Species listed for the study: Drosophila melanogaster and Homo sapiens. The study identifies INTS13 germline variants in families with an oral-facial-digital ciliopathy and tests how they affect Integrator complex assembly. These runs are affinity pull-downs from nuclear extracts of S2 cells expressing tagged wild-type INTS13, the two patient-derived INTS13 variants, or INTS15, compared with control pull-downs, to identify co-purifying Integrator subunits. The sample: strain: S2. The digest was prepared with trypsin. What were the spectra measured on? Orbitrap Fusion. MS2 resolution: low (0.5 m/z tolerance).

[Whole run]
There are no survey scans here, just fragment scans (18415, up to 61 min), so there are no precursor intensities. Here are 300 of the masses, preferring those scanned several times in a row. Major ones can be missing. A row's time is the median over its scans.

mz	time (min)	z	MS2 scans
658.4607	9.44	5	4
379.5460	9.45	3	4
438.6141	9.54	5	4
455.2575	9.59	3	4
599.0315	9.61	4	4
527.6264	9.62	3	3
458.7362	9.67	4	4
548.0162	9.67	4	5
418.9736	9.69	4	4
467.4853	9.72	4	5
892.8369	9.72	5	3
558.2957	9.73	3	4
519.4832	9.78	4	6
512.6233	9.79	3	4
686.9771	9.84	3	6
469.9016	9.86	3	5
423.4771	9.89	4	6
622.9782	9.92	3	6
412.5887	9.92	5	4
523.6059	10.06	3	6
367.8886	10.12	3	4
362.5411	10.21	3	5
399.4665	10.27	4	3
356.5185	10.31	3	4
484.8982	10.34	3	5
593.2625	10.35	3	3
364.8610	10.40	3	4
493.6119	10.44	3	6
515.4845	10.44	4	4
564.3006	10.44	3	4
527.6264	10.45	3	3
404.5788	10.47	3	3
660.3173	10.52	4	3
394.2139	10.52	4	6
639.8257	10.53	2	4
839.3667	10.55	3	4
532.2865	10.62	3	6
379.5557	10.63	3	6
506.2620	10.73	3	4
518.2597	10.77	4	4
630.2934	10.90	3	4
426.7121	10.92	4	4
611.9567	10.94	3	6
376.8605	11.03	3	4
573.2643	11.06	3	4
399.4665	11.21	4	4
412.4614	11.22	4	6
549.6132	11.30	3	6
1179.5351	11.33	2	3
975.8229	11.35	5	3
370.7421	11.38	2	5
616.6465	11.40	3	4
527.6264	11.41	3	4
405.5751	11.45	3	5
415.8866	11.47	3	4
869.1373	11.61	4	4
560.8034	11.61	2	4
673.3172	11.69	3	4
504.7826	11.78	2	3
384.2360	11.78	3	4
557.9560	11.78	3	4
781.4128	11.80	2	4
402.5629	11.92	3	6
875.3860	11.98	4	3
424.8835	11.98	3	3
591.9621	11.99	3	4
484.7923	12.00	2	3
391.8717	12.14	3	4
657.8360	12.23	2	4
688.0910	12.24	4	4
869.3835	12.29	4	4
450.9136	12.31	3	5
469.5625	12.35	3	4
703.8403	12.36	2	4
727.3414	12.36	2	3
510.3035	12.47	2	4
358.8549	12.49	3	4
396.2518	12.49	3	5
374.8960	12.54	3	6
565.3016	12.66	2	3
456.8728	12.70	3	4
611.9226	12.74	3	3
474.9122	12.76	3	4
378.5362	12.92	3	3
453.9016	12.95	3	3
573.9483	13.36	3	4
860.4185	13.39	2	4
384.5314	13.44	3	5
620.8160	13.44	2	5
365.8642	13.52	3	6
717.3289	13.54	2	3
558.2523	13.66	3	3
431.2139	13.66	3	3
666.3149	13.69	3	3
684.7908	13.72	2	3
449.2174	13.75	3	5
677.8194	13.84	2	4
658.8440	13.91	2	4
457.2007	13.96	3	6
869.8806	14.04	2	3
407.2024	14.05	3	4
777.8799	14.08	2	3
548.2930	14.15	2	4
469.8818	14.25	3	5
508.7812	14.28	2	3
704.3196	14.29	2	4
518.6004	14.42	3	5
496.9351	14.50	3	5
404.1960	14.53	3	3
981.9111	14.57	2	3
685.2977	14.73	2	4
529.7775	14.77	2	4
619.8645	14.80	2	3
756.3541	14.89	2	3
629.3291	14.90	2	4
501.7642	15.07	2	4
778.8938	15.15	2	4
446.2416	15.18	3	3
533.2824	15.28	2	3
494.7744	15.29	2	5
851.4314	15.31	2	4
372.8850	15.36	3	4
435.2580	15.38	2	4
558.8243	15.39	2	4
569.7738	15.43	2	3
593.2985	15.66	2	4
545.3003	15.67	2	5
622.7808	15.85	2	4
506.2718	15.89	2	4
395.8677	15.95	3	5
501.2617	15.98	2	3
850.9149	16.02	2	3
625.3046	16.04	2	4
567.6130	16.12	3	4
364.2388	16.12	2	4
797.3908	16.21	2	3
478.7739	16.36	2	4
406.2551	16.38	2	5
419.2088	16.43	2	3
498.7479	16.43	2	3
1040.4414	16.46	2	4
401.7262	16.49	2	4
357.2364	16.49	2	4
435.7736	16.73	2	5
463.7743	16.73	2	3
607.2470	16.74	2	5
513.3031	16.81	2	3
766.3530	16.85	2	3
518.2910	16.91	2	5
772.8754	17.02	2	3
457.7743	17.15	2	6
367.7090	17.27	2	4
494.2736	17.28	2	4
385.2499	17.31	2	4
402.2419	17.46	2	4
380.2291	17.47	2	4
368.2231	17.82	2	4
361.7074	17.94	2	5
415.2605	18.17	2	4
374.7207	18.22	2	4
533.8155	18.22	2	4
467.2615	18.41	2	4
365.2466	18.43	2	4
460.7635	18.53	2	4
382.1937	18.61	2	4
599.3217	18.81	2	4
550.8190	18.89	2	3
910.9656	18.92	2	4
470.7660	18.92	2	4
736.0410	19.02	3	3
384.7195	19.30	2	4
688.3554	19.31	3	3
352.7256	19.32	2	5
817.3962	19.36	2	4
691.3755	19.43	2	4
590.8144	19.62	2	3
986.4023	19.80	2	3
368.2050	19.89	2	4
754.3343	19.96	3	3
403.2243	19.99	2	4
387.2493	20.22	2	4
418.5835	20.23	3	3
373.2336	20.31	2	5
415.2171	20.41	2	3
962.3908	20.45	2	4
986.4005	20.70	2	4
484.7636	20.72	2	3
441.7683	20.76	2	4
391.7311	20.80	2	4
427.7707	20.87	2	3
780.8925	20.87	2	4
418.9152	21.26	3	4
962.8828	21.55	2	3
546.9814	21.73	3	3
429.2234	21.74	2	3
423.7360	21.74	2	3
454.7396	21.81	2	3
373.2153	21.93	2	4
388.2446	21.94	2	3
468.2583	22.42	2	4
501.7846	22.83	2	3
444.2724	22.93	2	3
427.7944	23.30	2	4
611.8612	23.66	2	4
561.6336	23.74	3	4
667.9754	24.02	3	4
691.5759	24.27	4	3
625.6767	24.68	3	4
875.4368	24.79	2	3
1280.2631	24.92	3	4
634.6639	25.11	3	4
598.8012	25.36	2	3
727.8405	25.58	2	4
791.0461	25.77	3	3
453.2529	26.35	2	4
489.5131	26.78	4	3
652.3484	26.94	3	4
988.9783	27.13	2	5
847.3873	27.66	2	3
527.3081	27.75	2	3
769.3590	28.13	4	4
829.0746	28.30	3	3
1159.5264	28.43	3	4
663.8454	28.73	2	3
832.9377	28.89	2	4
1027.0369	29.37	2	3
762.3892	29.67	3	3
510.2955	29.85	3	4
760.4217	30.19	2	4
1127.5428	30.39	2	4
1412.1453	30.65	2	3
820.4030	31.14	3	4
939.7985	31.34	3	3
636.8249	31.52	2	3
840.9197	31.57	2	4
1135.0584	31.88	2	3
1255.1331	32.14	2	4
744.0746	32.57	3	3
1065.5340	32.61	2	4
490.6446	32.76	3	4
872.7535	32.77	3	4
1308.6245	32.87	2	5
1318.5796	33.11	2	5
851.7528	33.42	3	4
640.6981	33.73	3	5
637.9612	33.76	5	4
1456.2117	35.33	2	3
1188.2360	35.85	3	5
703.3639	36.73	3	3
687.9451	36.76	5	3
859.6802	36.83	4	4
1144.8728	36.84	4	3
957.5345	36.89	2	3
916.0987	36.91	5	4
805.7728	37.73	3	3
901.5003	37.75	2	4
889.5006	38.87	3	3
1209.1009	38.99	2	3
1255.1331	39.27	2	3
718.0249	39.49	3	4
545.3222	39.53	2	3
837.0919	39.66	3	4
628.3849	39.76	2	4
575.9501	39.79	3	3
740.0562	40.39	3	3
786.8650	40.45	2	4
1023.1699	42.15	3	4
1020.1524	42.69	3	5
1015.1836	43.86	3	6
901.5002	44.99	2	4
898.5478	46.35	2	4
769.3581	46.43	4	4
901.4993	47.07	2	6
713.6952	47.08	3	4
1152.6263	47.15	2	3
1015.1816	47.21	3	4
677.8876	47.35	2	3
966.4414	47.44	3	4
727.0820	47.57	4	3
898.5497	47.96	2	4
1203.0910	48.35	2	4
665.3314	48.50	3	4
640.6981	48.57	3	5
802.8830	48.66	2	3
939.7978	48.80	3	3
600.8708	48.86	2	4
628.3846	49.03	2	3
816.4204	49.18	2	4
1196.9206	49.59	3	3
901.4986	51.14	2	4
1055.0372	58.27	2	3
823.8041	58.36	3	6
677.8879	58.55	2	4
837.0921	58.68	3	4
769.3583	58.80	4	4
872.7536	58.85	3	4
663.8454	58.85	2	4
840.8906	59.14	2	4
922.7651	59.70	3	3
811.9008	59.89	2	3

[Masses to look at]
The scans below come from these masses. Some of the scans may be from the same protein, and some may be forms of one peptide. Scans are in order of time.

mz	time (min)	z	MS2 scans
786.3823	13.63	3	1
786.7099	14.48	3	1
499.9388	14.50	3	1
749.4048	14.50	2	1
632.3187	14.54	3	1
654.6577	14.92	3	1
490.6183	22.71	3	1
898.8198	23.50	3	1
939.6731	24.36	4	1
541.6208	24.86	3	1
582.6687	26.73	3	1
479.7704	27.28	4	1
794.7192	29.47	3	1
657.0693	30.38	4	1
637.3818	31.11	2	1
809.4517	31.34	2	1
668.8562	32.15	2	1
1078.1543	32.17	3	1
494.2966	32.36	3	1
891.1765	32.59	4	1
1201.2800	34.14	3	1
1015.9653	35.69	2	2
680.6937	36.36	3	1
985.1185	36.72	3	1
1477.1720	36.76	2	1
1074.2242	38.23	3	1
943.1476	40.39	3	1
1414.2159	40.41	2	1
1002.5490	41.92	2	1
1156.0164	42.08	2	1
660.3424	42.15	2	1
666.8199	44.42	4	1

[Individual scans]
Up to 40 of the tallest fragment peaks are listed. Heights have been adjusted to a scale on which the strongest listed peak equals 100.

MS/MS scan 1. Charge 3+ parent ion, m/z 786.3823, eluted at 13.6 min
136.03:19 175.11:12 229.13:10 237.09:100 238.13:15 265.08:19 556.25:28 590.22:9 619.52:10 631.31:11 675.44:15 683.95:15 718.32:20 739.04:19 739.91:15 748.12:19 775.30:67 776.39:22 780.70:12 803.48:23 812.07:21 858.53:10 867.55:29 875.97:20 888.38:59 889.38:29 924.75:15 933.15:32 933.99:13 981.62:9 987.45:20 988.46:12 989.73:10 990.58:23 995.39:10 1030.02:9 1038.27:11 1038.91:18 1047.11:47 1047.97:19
Matched peaks: 175.11 y1 +R, 631.31 y6, 718.32 y7 +S, 775.30 y8 +G, 888.38 y9 +I, 987.45 y10 +V, 683.95 y13^2+ +QNH, 748.12 y14^2+ +Q, 812.07 y15^2+ +Q, 875.97 y16^2+ +Q, 933.15 y17^2+ +N, 1047.11 y19^2+ +NN, 265.08 b2 +TY, 556.25 y5-H2O, 590.22 b5-NH3, 237.09 a2, 136.03 imm Y, 776.39 y8 isotope, 889.38 y9 isotope, 988.46 y10 isotope
Rank 1: TYNNNQQQQNHVIGSGLNATR [99%]
Source protein: Paired amphipathic helix protein Sin3a (Sin3A, A0A0B4K765)

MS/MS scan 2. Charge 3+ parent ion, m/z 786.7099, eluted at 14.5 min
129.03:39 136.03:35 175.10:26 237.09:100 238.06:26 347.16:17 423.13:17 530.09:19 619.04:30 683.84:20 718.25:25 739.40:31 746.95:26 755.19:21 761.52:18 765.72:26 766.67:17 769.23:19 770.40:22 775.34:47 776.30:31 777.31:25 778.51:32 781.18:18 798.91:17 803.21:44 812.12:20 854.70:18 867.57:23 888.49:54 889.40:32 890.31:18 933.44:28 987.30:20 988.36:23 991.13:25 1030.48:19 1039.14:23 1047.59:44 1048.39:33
Matched peaks: 175.10 y1 +R, 347.16 y3 +AT, 775.34 y8, 888.49 y9 +I, 987.30 y10 +V, 683.84 y13^2+ +QNH, 933.44 y17^2+, 1047.59 y19^2+ +NN, 237.09 a2, 718.25 y7 or b6-H2O, 812.12 y15^2+ or b14-H2O^2+, 136.03 imm Y, 889.40 y9 isotope
Rank 1: TYNNN[+0.9840]QQQQNHVIGSGLNATR [35%]; TYNN[+0.9840]NQQQQNHVIGSGLNATR [10%]; TYN[+0.9840]NNQQQQNHVIGSGLNATR [10%]; TYNNNQ[+0.9840]QQQNHVIGSGLNATR [10%]
Same sequence; the site is what is uncertain.
Source protein: Paired amphipathic helix protein Sin3a (Sin3A, A0A0B4K765), if the peptide is right

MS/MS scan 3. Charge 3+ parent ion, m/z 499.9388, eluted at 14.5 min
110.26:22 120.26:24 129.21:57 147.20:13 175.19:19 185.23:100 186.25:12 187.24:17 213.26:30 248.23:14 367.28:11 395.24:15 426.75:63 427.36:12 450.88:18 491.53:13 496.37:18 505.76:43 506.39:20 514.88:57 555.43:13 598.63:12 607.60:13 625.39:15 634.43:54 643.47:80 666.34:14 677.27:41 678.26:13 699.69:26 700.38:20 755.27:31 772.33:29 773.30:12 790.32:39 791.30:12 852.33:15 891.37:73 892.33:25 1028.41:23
Matched peaks: 175.19 y1 +R, 677.27 y6, 790.32 y7 +I, 891.37 y8 +T, 1028.41 y9 +H, 514.88 y9^2+, 607.60 y11^2+ +SV, 643.47 y12^2+ +A, 699.69 y13^2+ +L, 772.33 y7-H2O, 555.43 y10-H2O^2+, 634.43 y12-H2O^2+, 185.23 a2, 678.26 y6 isotope, 773.30 y7-H2O isotope, 791.30 y7 isotope, 892.33 y8 isotope
Rank 1: VLASVHTISNATER [99%]
Source protein: ATP-dependent DNA helicase II subunit 2 (ku80, L0CPT4)

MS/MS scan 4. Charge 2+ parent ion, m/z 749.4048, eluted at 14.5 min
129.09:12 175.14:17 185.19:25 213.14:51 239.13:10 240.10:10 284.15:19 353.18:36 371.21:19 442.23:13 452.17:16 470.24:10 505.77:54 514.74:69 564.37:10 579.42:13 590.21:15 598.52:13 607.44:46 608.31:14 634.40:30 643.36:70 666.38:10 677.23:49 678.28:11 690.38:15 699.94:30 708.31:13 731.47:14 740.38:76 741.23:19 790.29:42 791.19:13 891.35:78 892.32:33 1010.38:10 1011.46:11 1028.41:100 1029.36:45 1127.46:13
The same neutral mass as scan 3, at another charge and at about the same time. Recurring here: that scan's y1, y6, y7, y8, y9, y9^2+, y12^2+ and y13^2+.
Matched peaks: 175.14 y1 +R, 590.21 y5, 677.23 y6 +S, 790.29 y7 +I, 891.35 y8 +T, 1028.41 y9 +H, 514.74 y9^2+, 1127.46 y10 +V, 564.37 y10^2+, 643.36 y12^2+ +AS, 699.94 y13^2+ +L, 213.14 b2 +VL, 284.15 b3 +A, 371.21 b4 +S, 470.24 b5 +V, 607.44 b6 +H, 708.31 b7 +T, 1010.38 y9-H2O, 1011.46 y9-NH3, 353.18 b4-H2O, 452.17 b5-H2O, 690.38 b7-H2O, 185.19 a2, 442.23 a5, 740.38 p-H2O^2+, 608.31 b6 isotope, 678.28 y6 isotope, 791.19 y7 isotope, 892.32 y8 isotope, 1029.36 y9 isotope
Rank 1: VLASVHTISNATER [99%]
Source protein: ATP-dependent DNA helicase II subunit 2 (ku80, L0CPT4)

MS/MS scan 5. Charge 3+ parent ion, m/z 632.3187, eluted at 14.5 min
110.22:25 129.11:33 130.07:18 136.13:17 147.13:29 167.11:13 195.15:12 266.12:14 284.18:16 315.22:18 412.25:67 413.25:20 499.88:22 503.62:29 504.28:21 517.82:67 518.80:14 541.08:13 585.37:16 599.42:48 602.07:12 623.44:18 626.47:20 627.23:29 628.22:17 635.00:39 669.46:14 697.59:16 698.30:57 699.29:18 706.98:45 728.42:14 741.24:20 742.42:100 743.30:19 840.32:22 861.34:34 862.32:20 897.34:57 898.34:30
Matched peaks: 315.22 y3 +PAK, 412.25 y4 +P, 627.23 y7 +SGA, 698.30 y8 +A, 861.34 y9 +Y, 499.88 y10^2+ +H, 541.08 b5, 741.24 b7 +SL, 840.32 b8 +V, 897.34 b9 +G, 517.82 b10^2+ +H, 599.42 b11^2+ +Y, 635.00 b12^2+ +A, 706.98 b14^2+ +SG, 742.42 b15^2+ +A, 129.11 a1 or y1-H2O, 147.13 y1 or b3-H2O^2+, 136.13 imm Y, 413.25 y4 isotope, 699.29 y8 isotope, 862.32 y9 isotope, 898.34 b9 isotope
Rank 1: RPGDDSLVGHYASGAPPAK [99%]
Source protein: Paired amphipathic helix protein Sin3a (Sin3A, A0A0B4K765)

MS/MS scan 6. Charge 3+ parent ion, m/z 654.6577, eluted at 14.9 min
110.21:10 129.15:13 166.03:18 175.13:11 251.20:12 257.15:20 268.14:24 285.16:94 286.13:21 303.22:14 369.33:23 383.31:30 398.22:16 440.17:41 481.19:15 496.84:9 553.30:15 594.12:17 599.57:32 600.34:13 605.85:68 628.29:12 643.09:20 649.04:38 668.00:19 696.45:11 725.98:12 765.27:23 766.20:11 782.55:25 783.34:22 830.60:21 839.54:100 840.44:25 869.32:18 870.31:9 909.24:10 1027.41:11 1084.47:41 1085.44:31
Matched peaks: 175.13 y1 +R, 303.22 y2 +Q, 440.17 y3 +H, 553.30 y4 +I, 782.55 y6 +QT, 869.32 y7 +S, 1027.41 y9 +GT, 1084.47 y10 +G, 599.57 y11^2+ +L, 668.00 y12^2+ +H, 839.54 y15^2+ +LDD, 605.85 y16^3+ +H, 398.22 b3 +FHL, 628.29 b5 +DD, 765.27 b6 +H, 383.31 b6^2+, 496.84 b9^2+ +LGG, 696.45 b13-H2O^2+, 257.15 a2 or b4^2+, 285.16 b2 or y2-H2O, 830.60 b15^2+ or y15-H2O^2+, 649.04 p-H2O^3+, 110.21 imm H, 766.20 b6 isotope, 870.31 y7 isotope, 1085.44 y10 isotope
Rank 1: FHLDDHLGGTSQTIHQR [99%]
Source protein: Paired amphipathic helix protein Sin3a (Sin3A, A0A0B4K765)

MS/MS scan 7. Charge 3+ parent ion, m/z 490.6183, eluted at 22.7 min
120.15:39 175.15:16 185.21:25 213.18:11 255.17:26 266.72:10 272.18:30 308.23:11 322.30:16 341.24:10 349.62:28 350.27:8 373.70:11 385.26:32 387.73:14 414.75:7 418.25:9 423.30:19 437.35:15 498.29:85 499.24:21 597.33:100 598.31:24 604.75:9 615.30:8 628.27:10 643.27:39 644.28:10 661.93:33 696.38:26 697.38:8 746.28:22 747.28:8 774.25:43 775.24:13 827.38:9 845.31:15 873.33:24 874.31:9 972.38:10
Matched peaks: 175.15 y1 +R, 272.18 y2 +P, 385.26 y3 +L, 498.29 y4 +L, 597.33 y5 +V, 696.38 y6 +V, 827.38 y7 +M, 414.75 y7^2+, 604.75 y10^2+ +RPQ, 661.93 y11^2+ +N, 418.25 b3 +FNR, 643.27 b5 +PQ, 322.30 b5^2+, 774.25 b6 +M, 387.73 b6^2+, 873.33 b7 +V, 437.35 b7^2+, 972.38 b8 +V, 255.17 y2-NH3, 615.30 a5, 120.15 imm F, 499.24 y4 isotope, 598.31 y5 isotope, 644.28 b5 isotope, 697.38 y6 isotope, 775.24 b6 isotope, 874.31 b7 isotope
Rank 1: FNRPQMVVLLPR [99%]
Source protein: ATP-dependent DNA helicase II subunit 2 (ku80, L0CPT4)

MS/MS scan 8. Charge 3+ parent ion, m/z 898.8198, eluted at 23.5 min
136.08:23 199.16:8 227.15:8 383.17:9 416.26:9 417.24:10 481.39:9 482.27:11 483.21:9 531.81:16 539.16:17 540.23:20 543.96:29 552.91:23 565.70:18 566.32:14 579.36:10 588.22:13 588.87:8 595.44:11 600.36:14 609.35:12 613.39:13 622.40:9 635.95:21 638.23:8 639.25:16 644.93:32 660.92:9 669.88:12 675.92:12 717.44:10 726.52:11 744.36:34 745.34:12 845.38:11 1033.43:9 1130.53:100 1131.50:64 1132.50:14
Matched peaks: 744.36 y7, 845.38 y8 +T, 1033.43 y10 +ST, 1130.53 y11 +P, 565.70 y11^2+, 622.40 y12^2+ +L, 227.15 b2 +IL, 552.91 b11^2+, 609.35 b12^2+ +I, 644.93 b13^2+ +A, 726.52 b14^2+ +Y, 635.95 b13-H2O^2+, 717.44 b14-H2O^2+, 199.16 a2, 136.08 imm Y, 745.34 y7 isotope, 1131.50 y11 isotope
Rank 1: ILTPQHGGAQTIAYLPSTTPTATNLK [90%]
Source protein: Paired amphipathic helix protein Sin3a (Sin3A, A0A0B4K765)

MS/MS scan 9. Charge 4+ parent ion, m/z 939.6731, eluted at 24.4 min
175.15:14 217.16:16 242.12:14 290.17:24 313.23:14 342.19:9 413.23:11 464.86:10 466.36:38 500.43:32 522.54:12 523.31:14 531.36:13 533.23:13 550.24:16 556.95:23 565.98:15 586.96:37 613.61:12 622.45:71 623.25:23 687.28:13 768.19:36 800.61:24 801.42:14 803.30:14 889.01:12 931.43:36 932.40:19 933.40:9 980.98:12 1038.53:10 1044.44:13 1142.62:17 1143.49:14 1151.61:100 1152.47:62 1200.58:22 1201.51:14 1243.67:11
Matched peaks: 175.15 y1 +R, 290.17 y2 +D, 533.23 y4 +KD, 1200.58 y20^2+, 800.61 y20^3+, 342.19 b3 +MLP, 550.24 b5 +HA, 803.30 b8 +PGV, 931.43 b9 +Q, 466.36 b9^2+, 1044.44 b10 +I, 586.96 b11^2+ +Q, 1243.67 b12 +A, 622.45 b12^2+, 889.01 y15-H3PO4^2+, 980.98 y17-H3PO4^2+, 1038.53 y18-H3PO4^2+, 217.16 a2, 687.28 y17^3+ or b7-NH3, 768.19 y20-H3PO4^3+ or y19^3+, 1151.61 y20-H3PO4^2+ or y19^2+, 932.40 b9 isotope
Rank 1: MLPHAPGVQIQAIPEDAINDES[+79.9663]DDEDKVDKDDR [70%]
Source protein: Histone deacetylase HDAC1 (HDAC1, Q94517), if the peptide is right

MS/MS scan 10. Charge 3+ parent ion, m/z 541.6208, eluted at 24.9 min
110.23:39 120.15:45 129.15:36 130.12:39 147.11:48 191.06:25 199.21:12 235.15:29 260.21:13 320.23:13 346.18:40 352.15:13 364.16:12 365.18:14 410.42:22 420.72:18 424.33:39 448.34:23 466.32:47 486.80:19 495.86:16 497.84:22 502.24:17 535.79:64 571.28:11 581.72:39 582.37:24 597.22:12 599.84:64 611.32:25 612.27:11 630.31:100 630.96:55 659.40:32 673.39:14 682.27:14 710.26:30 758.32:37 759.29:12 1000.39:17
Matched peaks: 147.11 y1 +K, 260.21 y2 +I, 611.32 y5 +FGF, 758.32 y6 +F, 448.34 y7^2+ +H, 581.72 y10^2+ +PGL, 630.31 y11^2+ +P, 420.72 y11^3+, 466.32 y12^3+ +H, 364.16 b3 +EPH, 365.18 b7^2+, 682.27 b12^2+, 129.15 y1-H2O, 346.18 b3-H2O, 597.22 b6-H2O, 710.26 b7-H2O, 424.33 b8-H2O^2+, 497.84 b9-H2O^2+, 571.28 b10-H2O^2+, 599.84 b11-H2O^2+, 673.39 b12-H2O^2+, 199.21 a2, 535.79 p-H2O^3+, 110.23 imm H, 120.15 imm F, 612.27 y5 isotope, 759.29 y6 isotope
Rank 1: EPHPPGLHFFGFIK [99%]
Source protein: ATP-dependent DNA helicase II subunit 2 (ku80, L0CPT4)

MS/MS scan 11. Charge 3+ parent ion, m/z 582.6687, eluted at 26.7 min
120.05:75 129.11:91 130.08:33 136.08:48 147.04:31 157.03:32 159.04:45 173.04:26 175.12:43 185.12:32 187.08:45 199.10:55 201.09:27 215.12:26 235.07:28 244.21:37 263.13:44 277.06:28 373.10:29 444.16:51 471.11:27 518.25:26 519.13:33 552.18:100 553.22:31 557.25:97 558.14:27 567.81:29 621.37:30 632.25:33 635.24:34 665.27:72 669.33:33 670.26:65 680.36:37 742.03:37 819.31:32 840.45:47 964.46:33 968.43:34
Matched peaks: 175.12 y1 +R, 552.18 y4 +TLY, 277.06 y4^2+, 665.27 y5 +I, 964.46 y8 +GEL, 632.25 y11^2+ +GQL, 129.11 b2^2+ +KQ, 669.33 b6, 968.43 b9 +LGE, 157.03 y1-H2O, 136.08 imm Y, 553.22 y4 isotope
Rank 1: KQNIGQLGELITLYR [99%]
Source protein: ATP-dependent DNA helicase II subunit 2 (ku80, L0CPT4)

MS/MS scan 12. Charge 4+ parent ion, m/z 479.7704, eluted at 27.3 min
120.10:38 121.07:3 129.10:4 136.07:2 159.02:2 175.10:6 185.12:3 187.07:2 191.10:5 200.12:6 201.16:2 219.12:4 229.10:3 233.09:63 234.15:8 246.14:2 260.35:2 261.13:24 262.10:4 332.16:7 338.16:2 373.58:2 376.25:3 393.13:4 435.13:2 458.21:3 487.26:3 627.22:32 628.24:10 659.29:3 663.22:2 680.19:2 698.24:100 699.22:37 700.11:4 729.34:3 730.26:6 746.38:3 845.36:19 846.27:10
Matched peaks: 246.14 y2 +VK, 261.13 y4^2+ +HH, 746.38 y6 +LI, 458.21 b4, 129.10 y1-H2O
Rank 1: DKTILDDAANLLIHHVK [90%]
Source protein: Paired amphipathic helix protein Sin3a (Sin3A, A0A0B4K765)

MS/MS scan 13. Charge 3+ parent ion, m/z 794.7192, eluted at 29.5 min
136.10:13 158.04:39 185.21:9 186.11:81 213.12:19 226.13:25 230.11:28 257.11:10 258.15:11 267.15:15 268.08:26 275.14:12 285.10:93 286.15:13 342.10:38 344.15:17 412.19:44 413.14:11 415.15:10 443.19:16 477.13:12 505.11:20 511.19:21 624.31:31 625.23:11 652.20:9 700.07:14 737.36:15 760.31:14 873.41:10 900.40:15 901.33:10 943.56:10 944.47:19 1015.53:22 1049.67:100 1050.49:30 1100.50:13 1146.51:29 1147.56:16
Matched peaks: 275.14 y2 +QK, 412.19 y3 +H, 511.19 y4 +V, 624.31 y5 +L, 737.36 y6 +L, 900.40 y7 +Y, 1100.50 y9 +SL, 943.56 y15^2+, 1049.67 y17^2+ +PD, 700.07 y17^3+, 186.11 b2 +NA, 285.10 b3 +V, 258.15 y2-NH3, 267.15 b3-H2O, 268.08 b3-NH3, 158.04 a2, 257.11 a3 or y2-H2O, 136.10 imm Y, 413.14 y3 isotope, 625.23 y5 isotope, 901.33 y7 isotope
Rank 1: NAVPDEYFC[+57.0215]GESLYLLVHQK [99%]
Source protein: ATP-dependent DNA helicase II subunit 2 (ku80, L0CPT4)

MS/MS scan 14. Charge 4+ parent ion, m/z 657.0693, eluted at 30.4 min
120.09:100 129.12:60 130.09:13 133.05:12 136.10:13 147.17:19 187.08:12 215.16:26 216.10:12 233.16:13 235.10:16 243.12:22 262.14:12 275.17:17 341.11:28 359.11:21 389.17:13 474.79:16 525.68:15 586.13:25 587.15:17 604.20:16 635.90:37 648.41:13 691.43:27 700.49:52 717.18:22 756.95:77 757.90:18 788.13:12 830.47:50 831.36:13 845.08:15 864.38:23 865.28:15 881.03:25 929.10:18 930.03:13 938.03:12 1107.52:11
Matched peaks: 147.17 y1 +K, 275.17 y2 +K, 864.38 y7, 1107.52 y9 +DK, 635.90 y10^2+ +Y, 700.49 y11^2+ +E, 756.95 y12^2+ +L, 830.47 y13^2+ +F, 881.03 y14^2+ +T, 938.03 y15^2+ +N, 604.20 b5, 129.12 y1-H2O, 691.43 y11-H2O^2+, 929.10 y15-H2O^2+, 586.13 b5-H2O, 359.11 b3-NH3 or y6^2+, 120.09 imm F, 136.10 imm Y
Rank 1: QSC[+57.0215]IDFNTFLEYDKFAEELKK [99%]
Source protein: ATP-dependent DNA helicase II subunit 2 (ku80, L0CPT4)

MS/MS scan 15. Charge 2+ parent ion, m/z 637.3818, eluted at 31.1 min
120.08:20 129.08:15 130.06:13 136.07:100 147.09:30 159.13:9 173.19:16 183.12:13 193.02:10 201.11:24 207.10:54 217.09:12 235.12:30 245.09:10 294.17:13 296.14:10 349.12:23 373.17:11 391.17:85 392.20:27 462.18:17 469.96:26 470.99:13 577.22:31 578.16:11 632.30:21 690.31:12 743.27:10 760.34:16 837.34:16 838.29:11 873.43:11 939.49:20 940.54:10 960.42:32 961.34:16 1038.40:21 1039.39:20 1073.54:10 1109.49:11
Matched peaks: 147.09 y1 +K, 349.12 y3 +AM, 462.18 y4 +I, 632.30 y6 +GI, 760.34 y7 +Q, 873.43 y8 +L, 960.42 y9 +S, 1073.54 y10 +I, 201.11 b2 +IS, 129.08 y1-H2O, 183.12 b2-H2O, 296.14 b3-H2O, 1109.49 b11-H2O, 173.19 a2, 373.17 a4, 961.34 y9 isotope
Rank 1: ISISLQGIIAMK [99%]
Source protein: ATP-dependent DNA helicase II subunit 2 (ku80, L0CPT4)

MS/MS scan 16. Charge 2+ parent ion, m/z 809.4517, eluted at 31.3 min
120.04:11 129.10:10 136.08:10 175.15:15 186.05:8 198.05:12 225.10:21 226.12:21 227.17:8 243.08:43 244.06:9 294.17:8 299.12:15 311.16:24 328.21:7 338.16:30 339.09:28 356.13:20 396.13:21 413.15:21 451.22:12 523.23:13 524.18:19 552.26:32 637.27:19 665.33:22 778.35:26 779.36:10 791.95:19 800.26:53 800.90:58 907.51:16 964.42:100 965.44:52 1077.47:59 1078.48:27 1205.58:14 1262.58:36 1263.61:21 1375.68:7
Compared with scan 11, the neutral mass is about 128.10 Da lighter. Recurring here: that scan's y1, y4, y5 and y8.
Matched peaks: 175.15 y1 +R, 451.22 y3 +LY, 552.26 y4 +T, 665.33 y5 +I, 778.35 y6 +L, 907.51 y7 +E, 964.42 y8 +G, 1077.47 y9 +L, 1205.58 y10 +Q, 1262.58 y11 +G, 1375.68 y12 +I, 243.08 b2 +QN, 356.13 b3 +I, 413.15 b4 +G, 225.10 b2-H2O, 396.13 b4-NH3, 523.23 b5-H2O, 524.18 b5-NH3, 637.27 b6-NH3, 328.21 a3, 338.16 y2 or b3-H2O, 800.26 p-H2O^2+, 136.08 imm Y, 779.36 y6 isotope, 965.44 y8 isotope, 1078.48 y9 isotope
Rank 1: QNIGQLGELITLYR [99%]
Source protein: ATP-dependent DNA helicase II subunit 2 (ku80, L0CPT4)

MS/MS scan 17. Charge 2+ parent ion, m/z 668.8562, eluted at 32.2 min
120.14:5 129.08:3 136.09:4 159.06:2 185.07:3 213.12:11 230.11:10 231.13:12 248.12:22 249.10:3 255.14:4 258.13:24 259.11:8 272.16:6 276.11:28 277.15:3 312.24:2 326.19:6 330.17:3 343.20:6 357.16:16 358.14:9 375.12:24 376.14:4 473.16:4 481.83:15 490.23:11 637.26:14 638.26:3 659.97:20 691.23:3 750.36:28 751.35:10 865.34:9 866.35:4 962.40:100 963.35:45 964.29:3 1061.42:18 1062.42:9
Matched peaks: 272.16 y2 +PR, 343.20 y3 +A, 490.23 y4 +F, 637.26 y5 +F, 750.36 y6 +L, 865.34 y7 +D, 962.40 y8 +P, 481.83 y8^2+, 1061.42 y9 +V, 276.11 b2 +QF, 375.12 b3 +V, 255.14 y2-NH3, 326.19 y3-NH3, 473.16 y4-NH3, 258.13 b2-H2O, 357.16 b3-H2O, 248.12 a2, 659.97 p-H2O^2+, 120.14 imm F, 376.14 b3 isotope, 638.26 y5 isotope, 751.35 y6 isotope, 866.35 y7 isotope, 963.35 y8 isotope, 1062.42 y9 isotope
Rank 1: QFVPDLFFAPR [99%]
Source protein: Paired amphipathic helix protein Sin3a (Sin3A, A0A0B4K765)

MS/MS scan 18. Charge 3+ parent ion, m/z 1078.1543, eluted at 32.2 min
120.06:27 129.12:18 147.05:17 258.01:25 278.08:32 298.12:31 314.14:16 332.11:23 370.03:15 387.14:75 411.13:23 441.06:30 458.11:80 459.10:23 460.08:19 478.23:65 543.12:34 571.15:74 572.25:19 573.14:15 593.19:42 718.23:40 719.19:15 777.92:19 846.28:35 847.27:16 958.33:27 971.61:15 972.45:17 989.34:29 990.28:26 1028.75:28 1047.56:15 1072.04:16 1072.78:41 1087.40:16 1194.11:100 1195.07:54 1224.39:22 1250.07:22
Matched peaks: 147.05 y1 +K, 278.08 y2 +M, 478.23 y4 +SI, 593.19 y5 +N[+0.9840], 958.33 y8 +TTY, 1087.40 y9 +E, 1224.39 y10 +H, 777.92 y13^2+ +C[+57.0215]GI, 971.61 y17^2+, 1028.75 y18^2+ +L, 1194.11 y21^2+ +PSF, 258.01 b2 +C[+57.0215]P, 387.14 b3 +E, 458.11 b4 +A, 571.15 b5 +L, 718.23 b6 +F, 846.28 b7 +Q, 129.12 y1-H2O, 441.06 b4-NH3, 1072.04 p-H2O^3+, 120.06 imm F, 459.10 b4 isotope, 572.25 b5 isotope, 719.19 b6 isotope, 847.27 b7 isotope
Rank 1: C[+57.0215]PEALFQPSFLGMEAC[+57.0215]GIHETTYN[+0.9840]SIMK [98%]
Source protein: Actin-5C (Act5C, P10987)

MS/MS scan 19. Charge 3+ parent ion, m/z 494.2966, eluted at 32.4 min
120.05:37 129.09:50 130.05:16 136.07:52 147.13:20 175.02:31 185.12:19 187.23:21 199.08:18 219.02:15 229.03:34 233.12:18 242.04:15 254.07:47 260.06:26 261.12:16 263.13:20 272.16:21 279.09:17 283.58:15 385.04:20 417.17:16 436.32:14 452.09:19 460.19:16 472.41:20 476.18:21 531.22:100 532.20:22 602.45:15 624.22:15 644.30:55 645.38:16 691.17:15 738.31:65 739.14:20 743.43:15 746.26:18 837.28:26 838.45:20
Matched peaks: no assignments
Rank 1: no reliable match

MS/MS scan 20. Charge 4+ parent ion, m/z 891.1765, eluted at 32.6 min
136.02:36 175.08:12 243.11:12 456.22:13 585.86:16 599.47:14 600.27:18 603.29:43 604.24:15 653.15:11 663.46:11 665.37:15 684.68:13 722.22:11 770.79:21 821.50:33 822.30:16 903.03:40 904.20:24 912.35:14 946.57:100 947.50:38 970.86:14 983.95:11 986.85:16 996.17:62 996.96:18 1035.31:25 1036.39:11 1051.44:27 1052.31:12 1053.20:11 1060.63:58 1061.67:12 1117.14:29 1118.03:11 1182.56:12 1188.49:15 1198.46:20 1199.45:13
Matched peaks: 175.08 y1 +R, 456.22 y4 +PAL, 603.29 y5 +F, 1051.44 y8 +FWD, 1188.49 y9 +H, 663.46 y10^2+ +H, 770.79 y12^2+ +SQ, 821.50 y13^2+ +T, 903.03 y14^2+ +Y, 946.57 y15^2+ +S, 996.17 y16^2+ +V, 1060.63 y17^2+ +E, 1117.14 y18^2+ +L, 1182.56 y19^2+ +M, 653.15 b6, 1035.31 b10, 1198.46 b11 +Y, 665.37 b12^2+ +M, 986.85 y16-H2O^2+, 722.22 a7 or b13^2+, 136.02 imm Y, 604.24 y5 isotope, 1036.39 b10 isotope, 1052.31 y8 isotope, 1199.45 b11 isotope
Rank 1: LADDTHPATLYMLEVSYTSQHHFWDFPALR [99%]
Source protein: ATP-dependent DNA helicase II subunit 2 (ku80, L0CPT4)

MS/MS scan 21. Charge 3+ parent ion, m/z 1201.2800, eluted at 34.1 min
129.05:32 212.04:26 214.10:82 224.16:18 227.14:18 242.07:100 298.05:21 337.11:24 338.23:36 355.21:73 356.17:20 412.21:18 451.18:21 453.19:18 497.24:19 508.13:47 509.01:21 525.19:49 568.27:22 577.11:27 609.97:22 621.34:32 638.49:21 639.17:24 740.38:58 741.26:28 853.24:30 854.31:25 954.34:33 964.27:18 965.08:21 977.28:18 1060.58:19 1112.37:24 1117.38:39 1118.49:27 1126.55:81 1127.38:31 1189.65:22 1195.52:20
Matched peaks: 577.11 y4, 740.38 y5 +Y, 853.24 y6 +I, 954.34 y7 +T, 1117.38 y8 +Y, 964.27 y16^2+, 1126.55 y19^2+ +PNI, 242.07 b2 +QI, 355.21 b3 +L, 525.19 b5 +LG, 337.11 b3-H2O, 451.18 b4-NH3, 214.10 a2, 497.24 a5, 1195.52 p-H2O^3+, 356.17 b3 isotope, 741.26 y5 isotope, 1118.49 y8 isotope
Rank 1: QILLGIQDLLNEPNIKDPAQAEAYTIYC[+57.0215]QNR [90%]
Source protein: Dorsal interacting protein 4 (lwr, Q7KNM2)

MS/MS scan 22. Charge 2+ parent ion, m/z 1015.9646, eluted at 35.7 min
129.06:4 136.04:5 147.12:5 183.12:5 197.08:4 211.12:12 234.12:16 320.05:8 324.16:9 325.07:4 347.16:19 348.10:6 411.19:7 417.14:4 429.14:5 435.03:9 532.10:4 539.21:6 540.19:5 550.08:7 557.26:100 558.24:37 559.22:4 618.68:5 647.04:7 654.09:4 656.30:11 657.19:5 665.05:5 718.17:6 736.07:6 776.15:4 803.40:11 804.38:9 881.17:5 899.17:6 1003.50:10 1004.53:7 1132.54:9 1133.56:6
Matched peaks: 147.12 y1 +K, 234.12 y2 +S, 347.16 y3 +I, 557.26 y5 +PI, 656.30 y6 +V, 803.40 y7 +F, 1003.50 y9 +SI, 1132.54 y10 +E, 320.05 b3 +DGM[+15.9949], 435.03 b4 +D, 550.08 b5 +D, 665.05 b6 +D, 736.07 b7 +A, 899.17 b8 +Y, 129.06 y1-H2O, 539.21 y5-H2O, 417.14 b4-H2O, 532.10 b5-H2O, 647.04 b6-H2O, 718.17 b7-H2O, 881.17 b8-H2O, 136.04 imm Y, 558.24 y5 isotope, 657.19 y6 isotope, 1004.53 y9 isotope, 1133.56 y10 isotope
Rank 1: DGM[+15.9949]DDDAYESIFVPIISK [99%]
Source protein: Histone deacetylase HDAC1 (HDAC1, Q94517)

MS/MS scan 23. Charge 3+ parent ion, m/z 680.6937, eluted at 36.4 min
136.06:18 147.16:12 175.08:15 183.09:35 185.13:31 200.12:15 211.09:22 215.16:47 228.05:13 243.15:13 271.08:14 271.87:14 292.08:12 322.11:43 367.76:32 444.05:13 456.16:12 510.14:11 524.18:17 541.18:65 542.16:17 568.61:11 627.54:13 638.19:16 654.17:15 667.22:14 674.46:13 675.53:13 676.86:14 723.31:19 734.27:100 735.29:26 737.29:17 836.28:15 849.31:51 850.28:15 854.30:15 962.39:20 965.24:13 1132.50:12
Matched peaks: 175.08 y1 +R, 322.11 y2 +F, 524.18 y4 +SD, 734.27 y6 +PI, 367.76 y6^2+, 849.31 y7 +D, 962.39 y8 +I, 1132.50 y10 +GL, 243.15 b2 +EI, 654.17 b13^2+, 215.16 a2, 737.29 y14-NH3^2+ or y14-H2O^2+, 735.29 y6 isotope, 850.28 y7 isotope
Rank 1: EIPLPSDGVGLIDPISDFR [99%]
Source protein: ATP-dependent DNA helicase II subunit 2 (ku80, L0CPT4)

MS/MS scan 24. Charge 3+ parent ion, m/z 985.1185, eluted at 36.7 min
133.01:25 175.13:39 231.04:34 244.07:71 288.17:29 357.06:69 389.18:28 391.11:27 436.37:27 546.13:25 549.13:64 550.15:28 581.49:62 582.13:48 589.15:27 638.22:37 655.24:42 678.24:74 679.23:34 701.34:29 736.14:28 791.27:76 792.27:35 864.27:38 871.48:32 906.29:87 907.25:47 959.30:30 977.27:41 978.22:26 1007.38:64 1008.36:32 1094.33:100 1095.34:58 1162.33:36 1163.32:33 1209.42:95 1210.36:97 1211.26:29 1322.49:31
Matched peaks: 175.13 y1 +R, 288.17 y2 +L, 389.18 y3 +T, 549.13 y4 +C[+57.0215], 678.24 y5 +E, 791.27 y6 +L, 906.29 y7 +D, 1007.38 y8 +T, 1094.33 y9 +S, 1209.42 y10 +D, 1322.49 y11 +I, 231.04 b2 +TE, 391.11 b3 +C[+57.0215], 736.14 b6 +SEE, 864.27 b7 +Q, 977.27 b8 +L, 546.13 b9^2+ +N, 1162.33 b10 +A, 589.15 b5-H2O, 959.30 b8-H2O, 550.15 y4 isotope, 679.23 y5 isotope, 792.27 y6 isotope, 907.25 y7 isotope, 978.22 b8 isotope, 1008.36 y8 isotope, 1095.34 y9 isotope, 1163.32 b10 isotope
Rank 1: TEC[+57.0215]SEEQLNAIDQLIDSTDLEC[+57.0215]TLR [99%]
Source protein: ATP-dependent DNA helicase II subunit 2 (ku80, L0CPT4)

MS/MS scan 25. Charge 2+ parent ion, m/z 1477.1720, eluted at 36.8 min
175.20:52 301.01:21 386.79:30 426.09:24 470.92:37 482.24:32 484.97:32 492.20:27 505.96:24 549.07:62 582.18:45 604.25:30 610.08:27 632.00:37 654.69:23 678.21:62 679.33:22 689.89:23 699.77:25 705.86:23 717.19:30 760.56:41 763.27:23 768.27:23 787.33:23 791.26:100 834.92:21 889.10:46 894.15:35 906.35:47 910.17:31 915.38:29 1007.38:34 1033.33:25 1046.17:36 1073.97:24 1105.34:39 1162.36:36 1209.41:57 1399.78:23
Same neutral mass as scan 24, at another charge and at about the same time. Shared peaks include that scan's b10, y1, y4, y5, y6, y7, y8 and y10.
Matched peaks: 175.20 y1 +R, 549.07 y4 +C[+57.0215]TL, 678.21 y5 +E, 791.26 y6 +L, 906.35 y7 +D, 1007.38 y8 +T, 1209.41 y10 +DS, 1162.36 b10, 679.33 y5 isotope
Rank 1: TEC[+57.0215]SEEQLNAIDQLIDSTDLEC[+57.0215]TLR [90%]
Source protein: ATP-dependent DNA helicase II subunit 2 (ku80, L0CPT4)

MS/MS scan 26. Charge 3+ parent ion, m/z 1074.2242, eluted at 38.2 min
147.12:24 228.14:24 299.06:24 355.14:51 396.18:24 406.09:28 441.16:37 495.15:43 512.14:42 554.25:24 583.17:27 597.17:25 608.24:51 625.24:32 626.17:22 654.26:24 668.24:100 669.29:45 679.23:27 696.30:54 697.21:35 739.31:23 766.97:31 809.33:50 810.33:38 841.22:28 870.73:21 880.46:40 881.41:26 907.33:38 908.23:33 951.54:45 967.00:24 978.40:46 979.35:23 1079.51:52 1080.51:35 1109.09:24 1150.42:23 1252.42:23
Matched peaks: 147.12 y1 +K, 406.09 y4 +TAS, 907.33 y9, 978.40 y10 +A, 1079.51 y11 +T, 1150.42 y12 +A, 299.06 b3 +ANI, 441.16 b5 +AA, 512.14 b6 +A, 625.24 b7 +I, 696.30 b8 +A, 809.33 b9 +L, 880.46 b10 +A, 951.54 b11 +A, 870.73 b20^2+, 495.15 b6-NH3, 608.24 b7-NH3, 679.23 b8-NH3, 881.41 b10 isotope, 979.35 y10 isotope, 1080.51 y11 isotope
Rank 1: ANIAAAIALAAATEATASASASATATATDATLTASK [90%]
Source protein: SD06302p (shn, Q8MQL7)

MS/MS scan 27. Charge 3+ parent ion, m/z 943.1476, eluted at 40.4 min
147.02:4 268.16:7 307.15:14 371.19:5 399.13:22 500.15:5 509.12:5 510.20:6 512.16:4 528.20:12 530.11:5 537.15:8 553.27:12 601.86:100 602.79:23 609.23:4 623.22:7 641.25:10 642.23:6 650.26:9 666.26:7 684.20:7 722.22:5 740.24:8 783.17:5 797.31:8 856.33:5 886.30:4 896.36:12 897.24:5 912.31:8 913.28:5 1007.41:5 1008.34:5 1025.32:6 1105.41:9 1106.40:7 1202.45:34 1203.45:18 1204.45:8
Matched peaks: 147.02 y1 +K, 307.15 y2 +C[+57.0215], 666.26 y5 +LFV, 1105.41 y9, 1202.45 y10 +P, 601.86 y10^2+, 399.13 b4, 528.20 b5 +E, 641.25 b6 +I, 740.24 b7 +V, 797.31 b8 +G, 912.31 b9 +D, 1025.32 b10 +L, 510.20 b5-H2O, 623.22 b6-H2O, 722.22 b7-H2O, 500.15 a5, 553.27 y4 or y9^2+, 642.23 b6 isotope, 913.28 b9 isotope, 1106.40 y9 isotope, 1203.45 y10 isotope
Rank 1: ATILEIVGDLPDADMAPPENVLFVC[+57.0215]K [99%]
Source protein: Peptidyl-prolyl cis-trans isomerase (Ppil4, Q9XYZ6)

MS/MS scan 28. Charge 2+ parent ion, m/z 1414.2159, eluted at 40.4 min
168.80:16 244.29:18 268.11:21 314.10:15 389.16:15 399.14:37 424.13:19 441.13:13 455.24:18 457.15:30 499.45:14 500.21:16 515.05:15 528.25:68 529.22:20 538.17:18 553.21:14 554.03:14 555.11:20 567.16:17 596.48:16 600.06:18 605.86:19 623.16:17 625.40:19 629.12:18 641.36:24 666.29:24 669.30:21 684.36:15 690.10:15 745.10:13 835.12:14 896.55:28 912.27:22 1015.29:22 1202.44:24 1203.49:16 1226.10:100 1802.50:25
The same neutral mass as scan 27, in a different charge state and at about the same time. Shared peaks include scan 27's b4, b5, b6, b9, y5 and y10.
Matched peaks: 553.21 y4, 666.29 y5 +L, 1202.44 y10, 1802.50 y16, 399.14 b4, 528.25 b5 +E, 641.36 b6 +I, 912.27 b9 +VGD, 389.16 y3-NH3, 268.11 b3-H2O, 623.16 b6-H2O, 500.21 a5, 529.22 b5 isotope, 1203.49 y10 isotope
Rank 1: ATILEIVGDLPDADMAPPENVLFVC[+57.0215]K [90%]
Source protein: Peptidyl-prolyl cis-trans isomerase (Ppil4, Q9XYZ6)

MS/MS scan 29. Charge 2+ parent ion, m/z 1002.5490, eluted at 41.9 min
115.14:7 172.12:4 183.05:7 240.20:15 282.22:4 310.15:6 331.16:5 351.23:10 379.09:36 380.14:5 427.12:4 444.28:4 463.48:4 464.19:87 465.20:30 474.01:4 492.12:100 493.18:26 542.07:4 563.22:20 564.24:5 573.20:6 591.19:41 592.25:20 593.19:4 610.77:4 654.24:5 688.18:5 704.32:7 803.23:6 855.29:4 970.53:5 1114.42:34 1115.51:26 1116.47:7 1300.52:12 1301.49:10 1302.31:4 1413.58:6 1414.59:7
Matched peaks: 331.16 y3 +ALK, 444.28 y4 +L, 688.18 y6 +DE, 803.23 y7 +D, 1114.42 y10 +PTL, 1300.52 y12 +GE, 379.09 b4, 492.12 b5 +L, 591.19 b6 +V, 704.32 b7 +L, 427.12 y4-NH3, 474.01 b5-H2O, 1414.59 b14-NH3, 464.19 a5, 563.22 a6, 380.14 b4 isotope, 493.18 b5 isotope, 592.25 b6 isotope, 1115.51 y10 isotope, 1301.49 y12 isotope
Rank 1: [-17.0265]-QLGPLVLGEPTLDDELALK [99%]
Source protein: ATP-dependent DNA helicase II subunit 2 (ku80, L0CPT4)

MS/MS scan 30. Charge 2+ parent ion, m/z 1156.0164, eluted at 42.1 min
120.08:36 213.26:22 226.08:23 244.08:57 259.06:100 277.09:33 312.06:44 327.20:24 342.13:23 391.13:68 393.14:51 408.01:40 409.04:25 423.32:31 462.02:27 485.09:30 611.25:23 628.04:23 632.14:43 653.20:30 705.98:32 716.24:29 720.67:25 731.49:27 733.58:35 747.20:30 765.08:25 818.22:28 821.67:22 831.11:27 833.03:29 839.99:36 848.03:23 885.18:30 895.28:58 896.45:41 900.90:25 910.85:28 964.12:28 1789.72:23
Matched peaks: 244.08 y2 +PK, 391.13 y3 +F, 632.14 y5 +LQ, 747.20 y6 +D, 818.22 y7 +A, 1789.72 y16, 895.28 y16^2+, 277.09 b2 +[+42.0106]-SF, 408.01 b3 +M, 833.03 b7, 964.12 b8 +M, 226.08 y2-H2O, 259.06 b2-H2O, 120.08 imm F
Rank 1: [+42.0106]-SFMNPVDMVDEDAADLQFPK [99%]
Source protein: Transcriptional adapter 2A (Ada2a, Q7KSD8) (or a close relative)

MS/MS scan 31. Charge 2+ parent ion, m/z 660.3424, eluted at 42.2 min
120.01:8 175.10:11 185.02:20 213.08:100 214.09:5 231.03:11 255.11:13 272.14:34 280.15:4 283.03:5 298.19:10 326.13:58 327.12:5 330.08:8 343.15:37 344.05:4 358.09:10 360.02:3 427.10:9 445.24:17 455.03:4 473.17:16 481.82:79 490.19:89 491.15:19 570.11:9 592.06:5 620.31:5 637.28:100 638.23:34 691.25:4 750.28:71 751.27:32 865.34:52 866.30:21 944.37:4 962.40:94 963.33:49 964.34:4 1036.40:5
Compared with scan 17, this peptide measures about 17.03 Da lighter. The peaks in common include scan 17's y2, y3, y4, y5, y6, y7, y8 and y8^2+. Moved by the same mass: that scan's b3 to 358.09.
Matched peaks: 175.10 y1 +R, 272.14 y2 +P, 343.15 y3 +A, 490.19 y4 +F, 637.28 y5 +F, 750.28 y6 +L, 865.34 y7 +D, 962.40 y8 +P, 481.82 y8^2+, 358.09 b3 +[-17.0265]-QFV, 455.03 b4 +P, 570.11 b5 +D, 255.11 y2-NH3, 326.13 y3-NH3, 473.17 y4-NH3, 620.31 y5-NH3, 944.37 y8-H2O, 231.03 a2, 330.08 a3, 427.10 a4, 120.01 imm F, 491.15 y4 isotope, 638.23 y5 isotope, 751.27 y6 isotope, 866.30 y7 isotope, 963.33 y8 isotope
Rank 1: [-17.0265]-QFVPDLFFAPR [99%]
Source protein: Paired amphipathic helix protein Sin3a (Sin3A, A0A0B4K765)

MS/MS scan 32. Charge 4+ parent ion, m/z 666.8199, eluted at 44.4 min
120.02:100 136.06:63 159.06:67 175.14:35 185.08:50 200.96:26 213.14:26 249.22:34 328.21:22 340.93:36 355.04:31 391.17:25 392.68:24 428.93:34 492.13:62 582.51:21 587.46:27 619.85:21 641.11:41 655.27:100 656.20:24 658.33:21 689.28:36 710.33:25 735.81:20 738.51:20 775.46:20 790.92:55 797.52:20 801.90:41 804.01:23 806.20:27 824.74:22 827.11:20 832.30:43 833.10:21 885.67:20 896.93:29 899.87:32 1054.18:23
Matched peaks: 175.14 y1 +R, 391.17 y3 +TD, 492.13 y4 +T, 655.27 y5 +Y, 328.21 y5^2+, 213.14 b2 +VL, 689.28 b12^2+, 896.93 b16^2+, 185.08 a2, 832.30 b15^2+ or b7, 120.02 imm F, 136.06 imm Y, 656.20 y5 isotope
Rank 1: VLYIDIDVHHGDGVEEAFYTTDR [90%]
Source protein: Histone deacetylase HDAC1 (HDAC1, Q94517)

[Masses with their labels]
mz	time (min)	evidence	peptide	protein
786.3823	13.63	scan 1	TYNNNQQQQNHVIGSGLNATR	Sin3A
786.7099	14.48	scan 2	TYNNN[+0.9840]QQQQNHVIGSGLNATR (only a guess)	Sin3A, if the peptide is right
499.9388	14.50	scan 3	VLASVHTISNATER	ku80
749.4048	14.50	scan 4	VLASVHTISNATER	ku80
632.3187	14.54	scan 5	RPGDDSLVGHYASGAPPAK	Sin3A
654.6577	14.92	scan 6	FHLDDHLGGTSQTIHQR	Sin3A
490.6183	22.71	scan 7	FNRPQMVVLLPR	ku80
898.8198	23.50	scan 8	ILTPQHGGAQTIAYLPSTTPTATNLK	Sin3A
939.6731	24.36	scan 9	MLPHAPGVQIQAIPEDAINDES[+79.9663]DDEDKVDKDDR (uncertain)	HDAC1, if the peptide is right
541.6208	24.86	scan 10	EPHPPGLHFFGFIK	ku80
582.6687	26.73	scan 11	KQNIGQLGELITLYR	ku80
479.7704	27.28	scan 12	DKTILDDAANLLIHHVK	Sin3A
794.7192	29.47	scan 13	NAVPDEYFC[+57.0215]GESLYLLVHQK	ku80
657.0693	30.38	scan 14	QSC[+57.0215]IDFNTFLEYDKFAEELKK	ku80
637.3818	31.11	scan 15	ISISLQGIIAMK	ku80
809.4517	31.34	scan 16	QNIGQLGELITLYR	ku80
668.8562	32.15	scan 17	QFVPDLFFAPR	Sin3A
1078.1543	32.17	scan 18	C[+57.0215]PEALFQPSFLGMEAC[+57.0215]GIHETTYN[+0.9840]SIMK	Act5C
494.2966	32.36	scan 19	not assigned	-
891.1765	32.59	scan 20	LADDTHPATLYMLEVSYTSQHHFWDFPALR	ku80
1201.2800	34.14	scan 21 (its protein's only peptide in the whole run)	QILLGIQDLLNEPNIKDPAQAEAYTIYC[+57.0215]QNR	lwr (rests on one peptide)
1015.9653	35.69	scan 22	DGM[+15.9949]DDDAYESIFVPIISK	HDAC1
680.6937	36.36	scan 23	EIPLPSDGVGLIDPISDFR	ku80
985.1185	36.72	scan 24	TEC[+57.0215]SEEQLNAIDQLIDSTDLEC[+57.0215]TLR	ku80
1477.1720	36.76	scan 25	TEC[+57.0215]SEEQLNAIDQLIDSTDLEC[+57.0215]TLR	ku80
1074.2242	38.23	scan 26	ANIAAAIALAAATEATASASASATATATDATLTASK	shn
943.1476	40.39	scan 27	ATILEIVGDLPDADMAPPENVLFVC[+57.0215]K	Ppil4
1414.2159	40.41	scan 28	ATILEIVGDLPDADMAPPENVLFVC[+57.0215]K	Ppil4
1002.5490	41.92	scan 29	[-17.0265]-QLGPLVLGEPTLDDELALK	ku80
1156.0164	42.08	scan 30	[+42.0106]-SFMNPVDMVDEDAADLQFPK	Ada2a (or a close relative)
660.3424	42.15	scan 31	[-17.0265]-QFVPDLFFAPR	Sin3A
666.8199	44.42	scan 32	VLYIDIDVHHGDGVEEAFYTTDR	HDAC1

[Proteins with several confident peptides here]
- Scans 1, 5, 6, 8, 12, 17 and 31: 6 peptides of Paired amphipathic helix protein Sin3a (Sin3A, A0A0B4K765). These scans cover residues 77-102, 728-748, 881-899, 1138-1154, 1268-1284 and 1303-1313 of its 2066 residues. Scan 2 may belong here too.
- Scans 3, 4, 7, 10, 11, 13, 14, 15, 16, 20, 23, 24, 25 and 29: 12 peptides of ATP-dependent DNA helicase II subunit 2 (ku80, L0CPT4). These scans cover residues 234-245, 305-318, 320-339, 372-413, 417-441, 550-568, 570-583, 606-641 and 660-678 of its 699 residues.
- Scans 22 and 32: 2 peptides of Histone deacetylase HDAC1 (HDAC1, Q94517). These scans cover residues 168-190 and 228-245 of its 521 residues. Scan 9 may belong here too.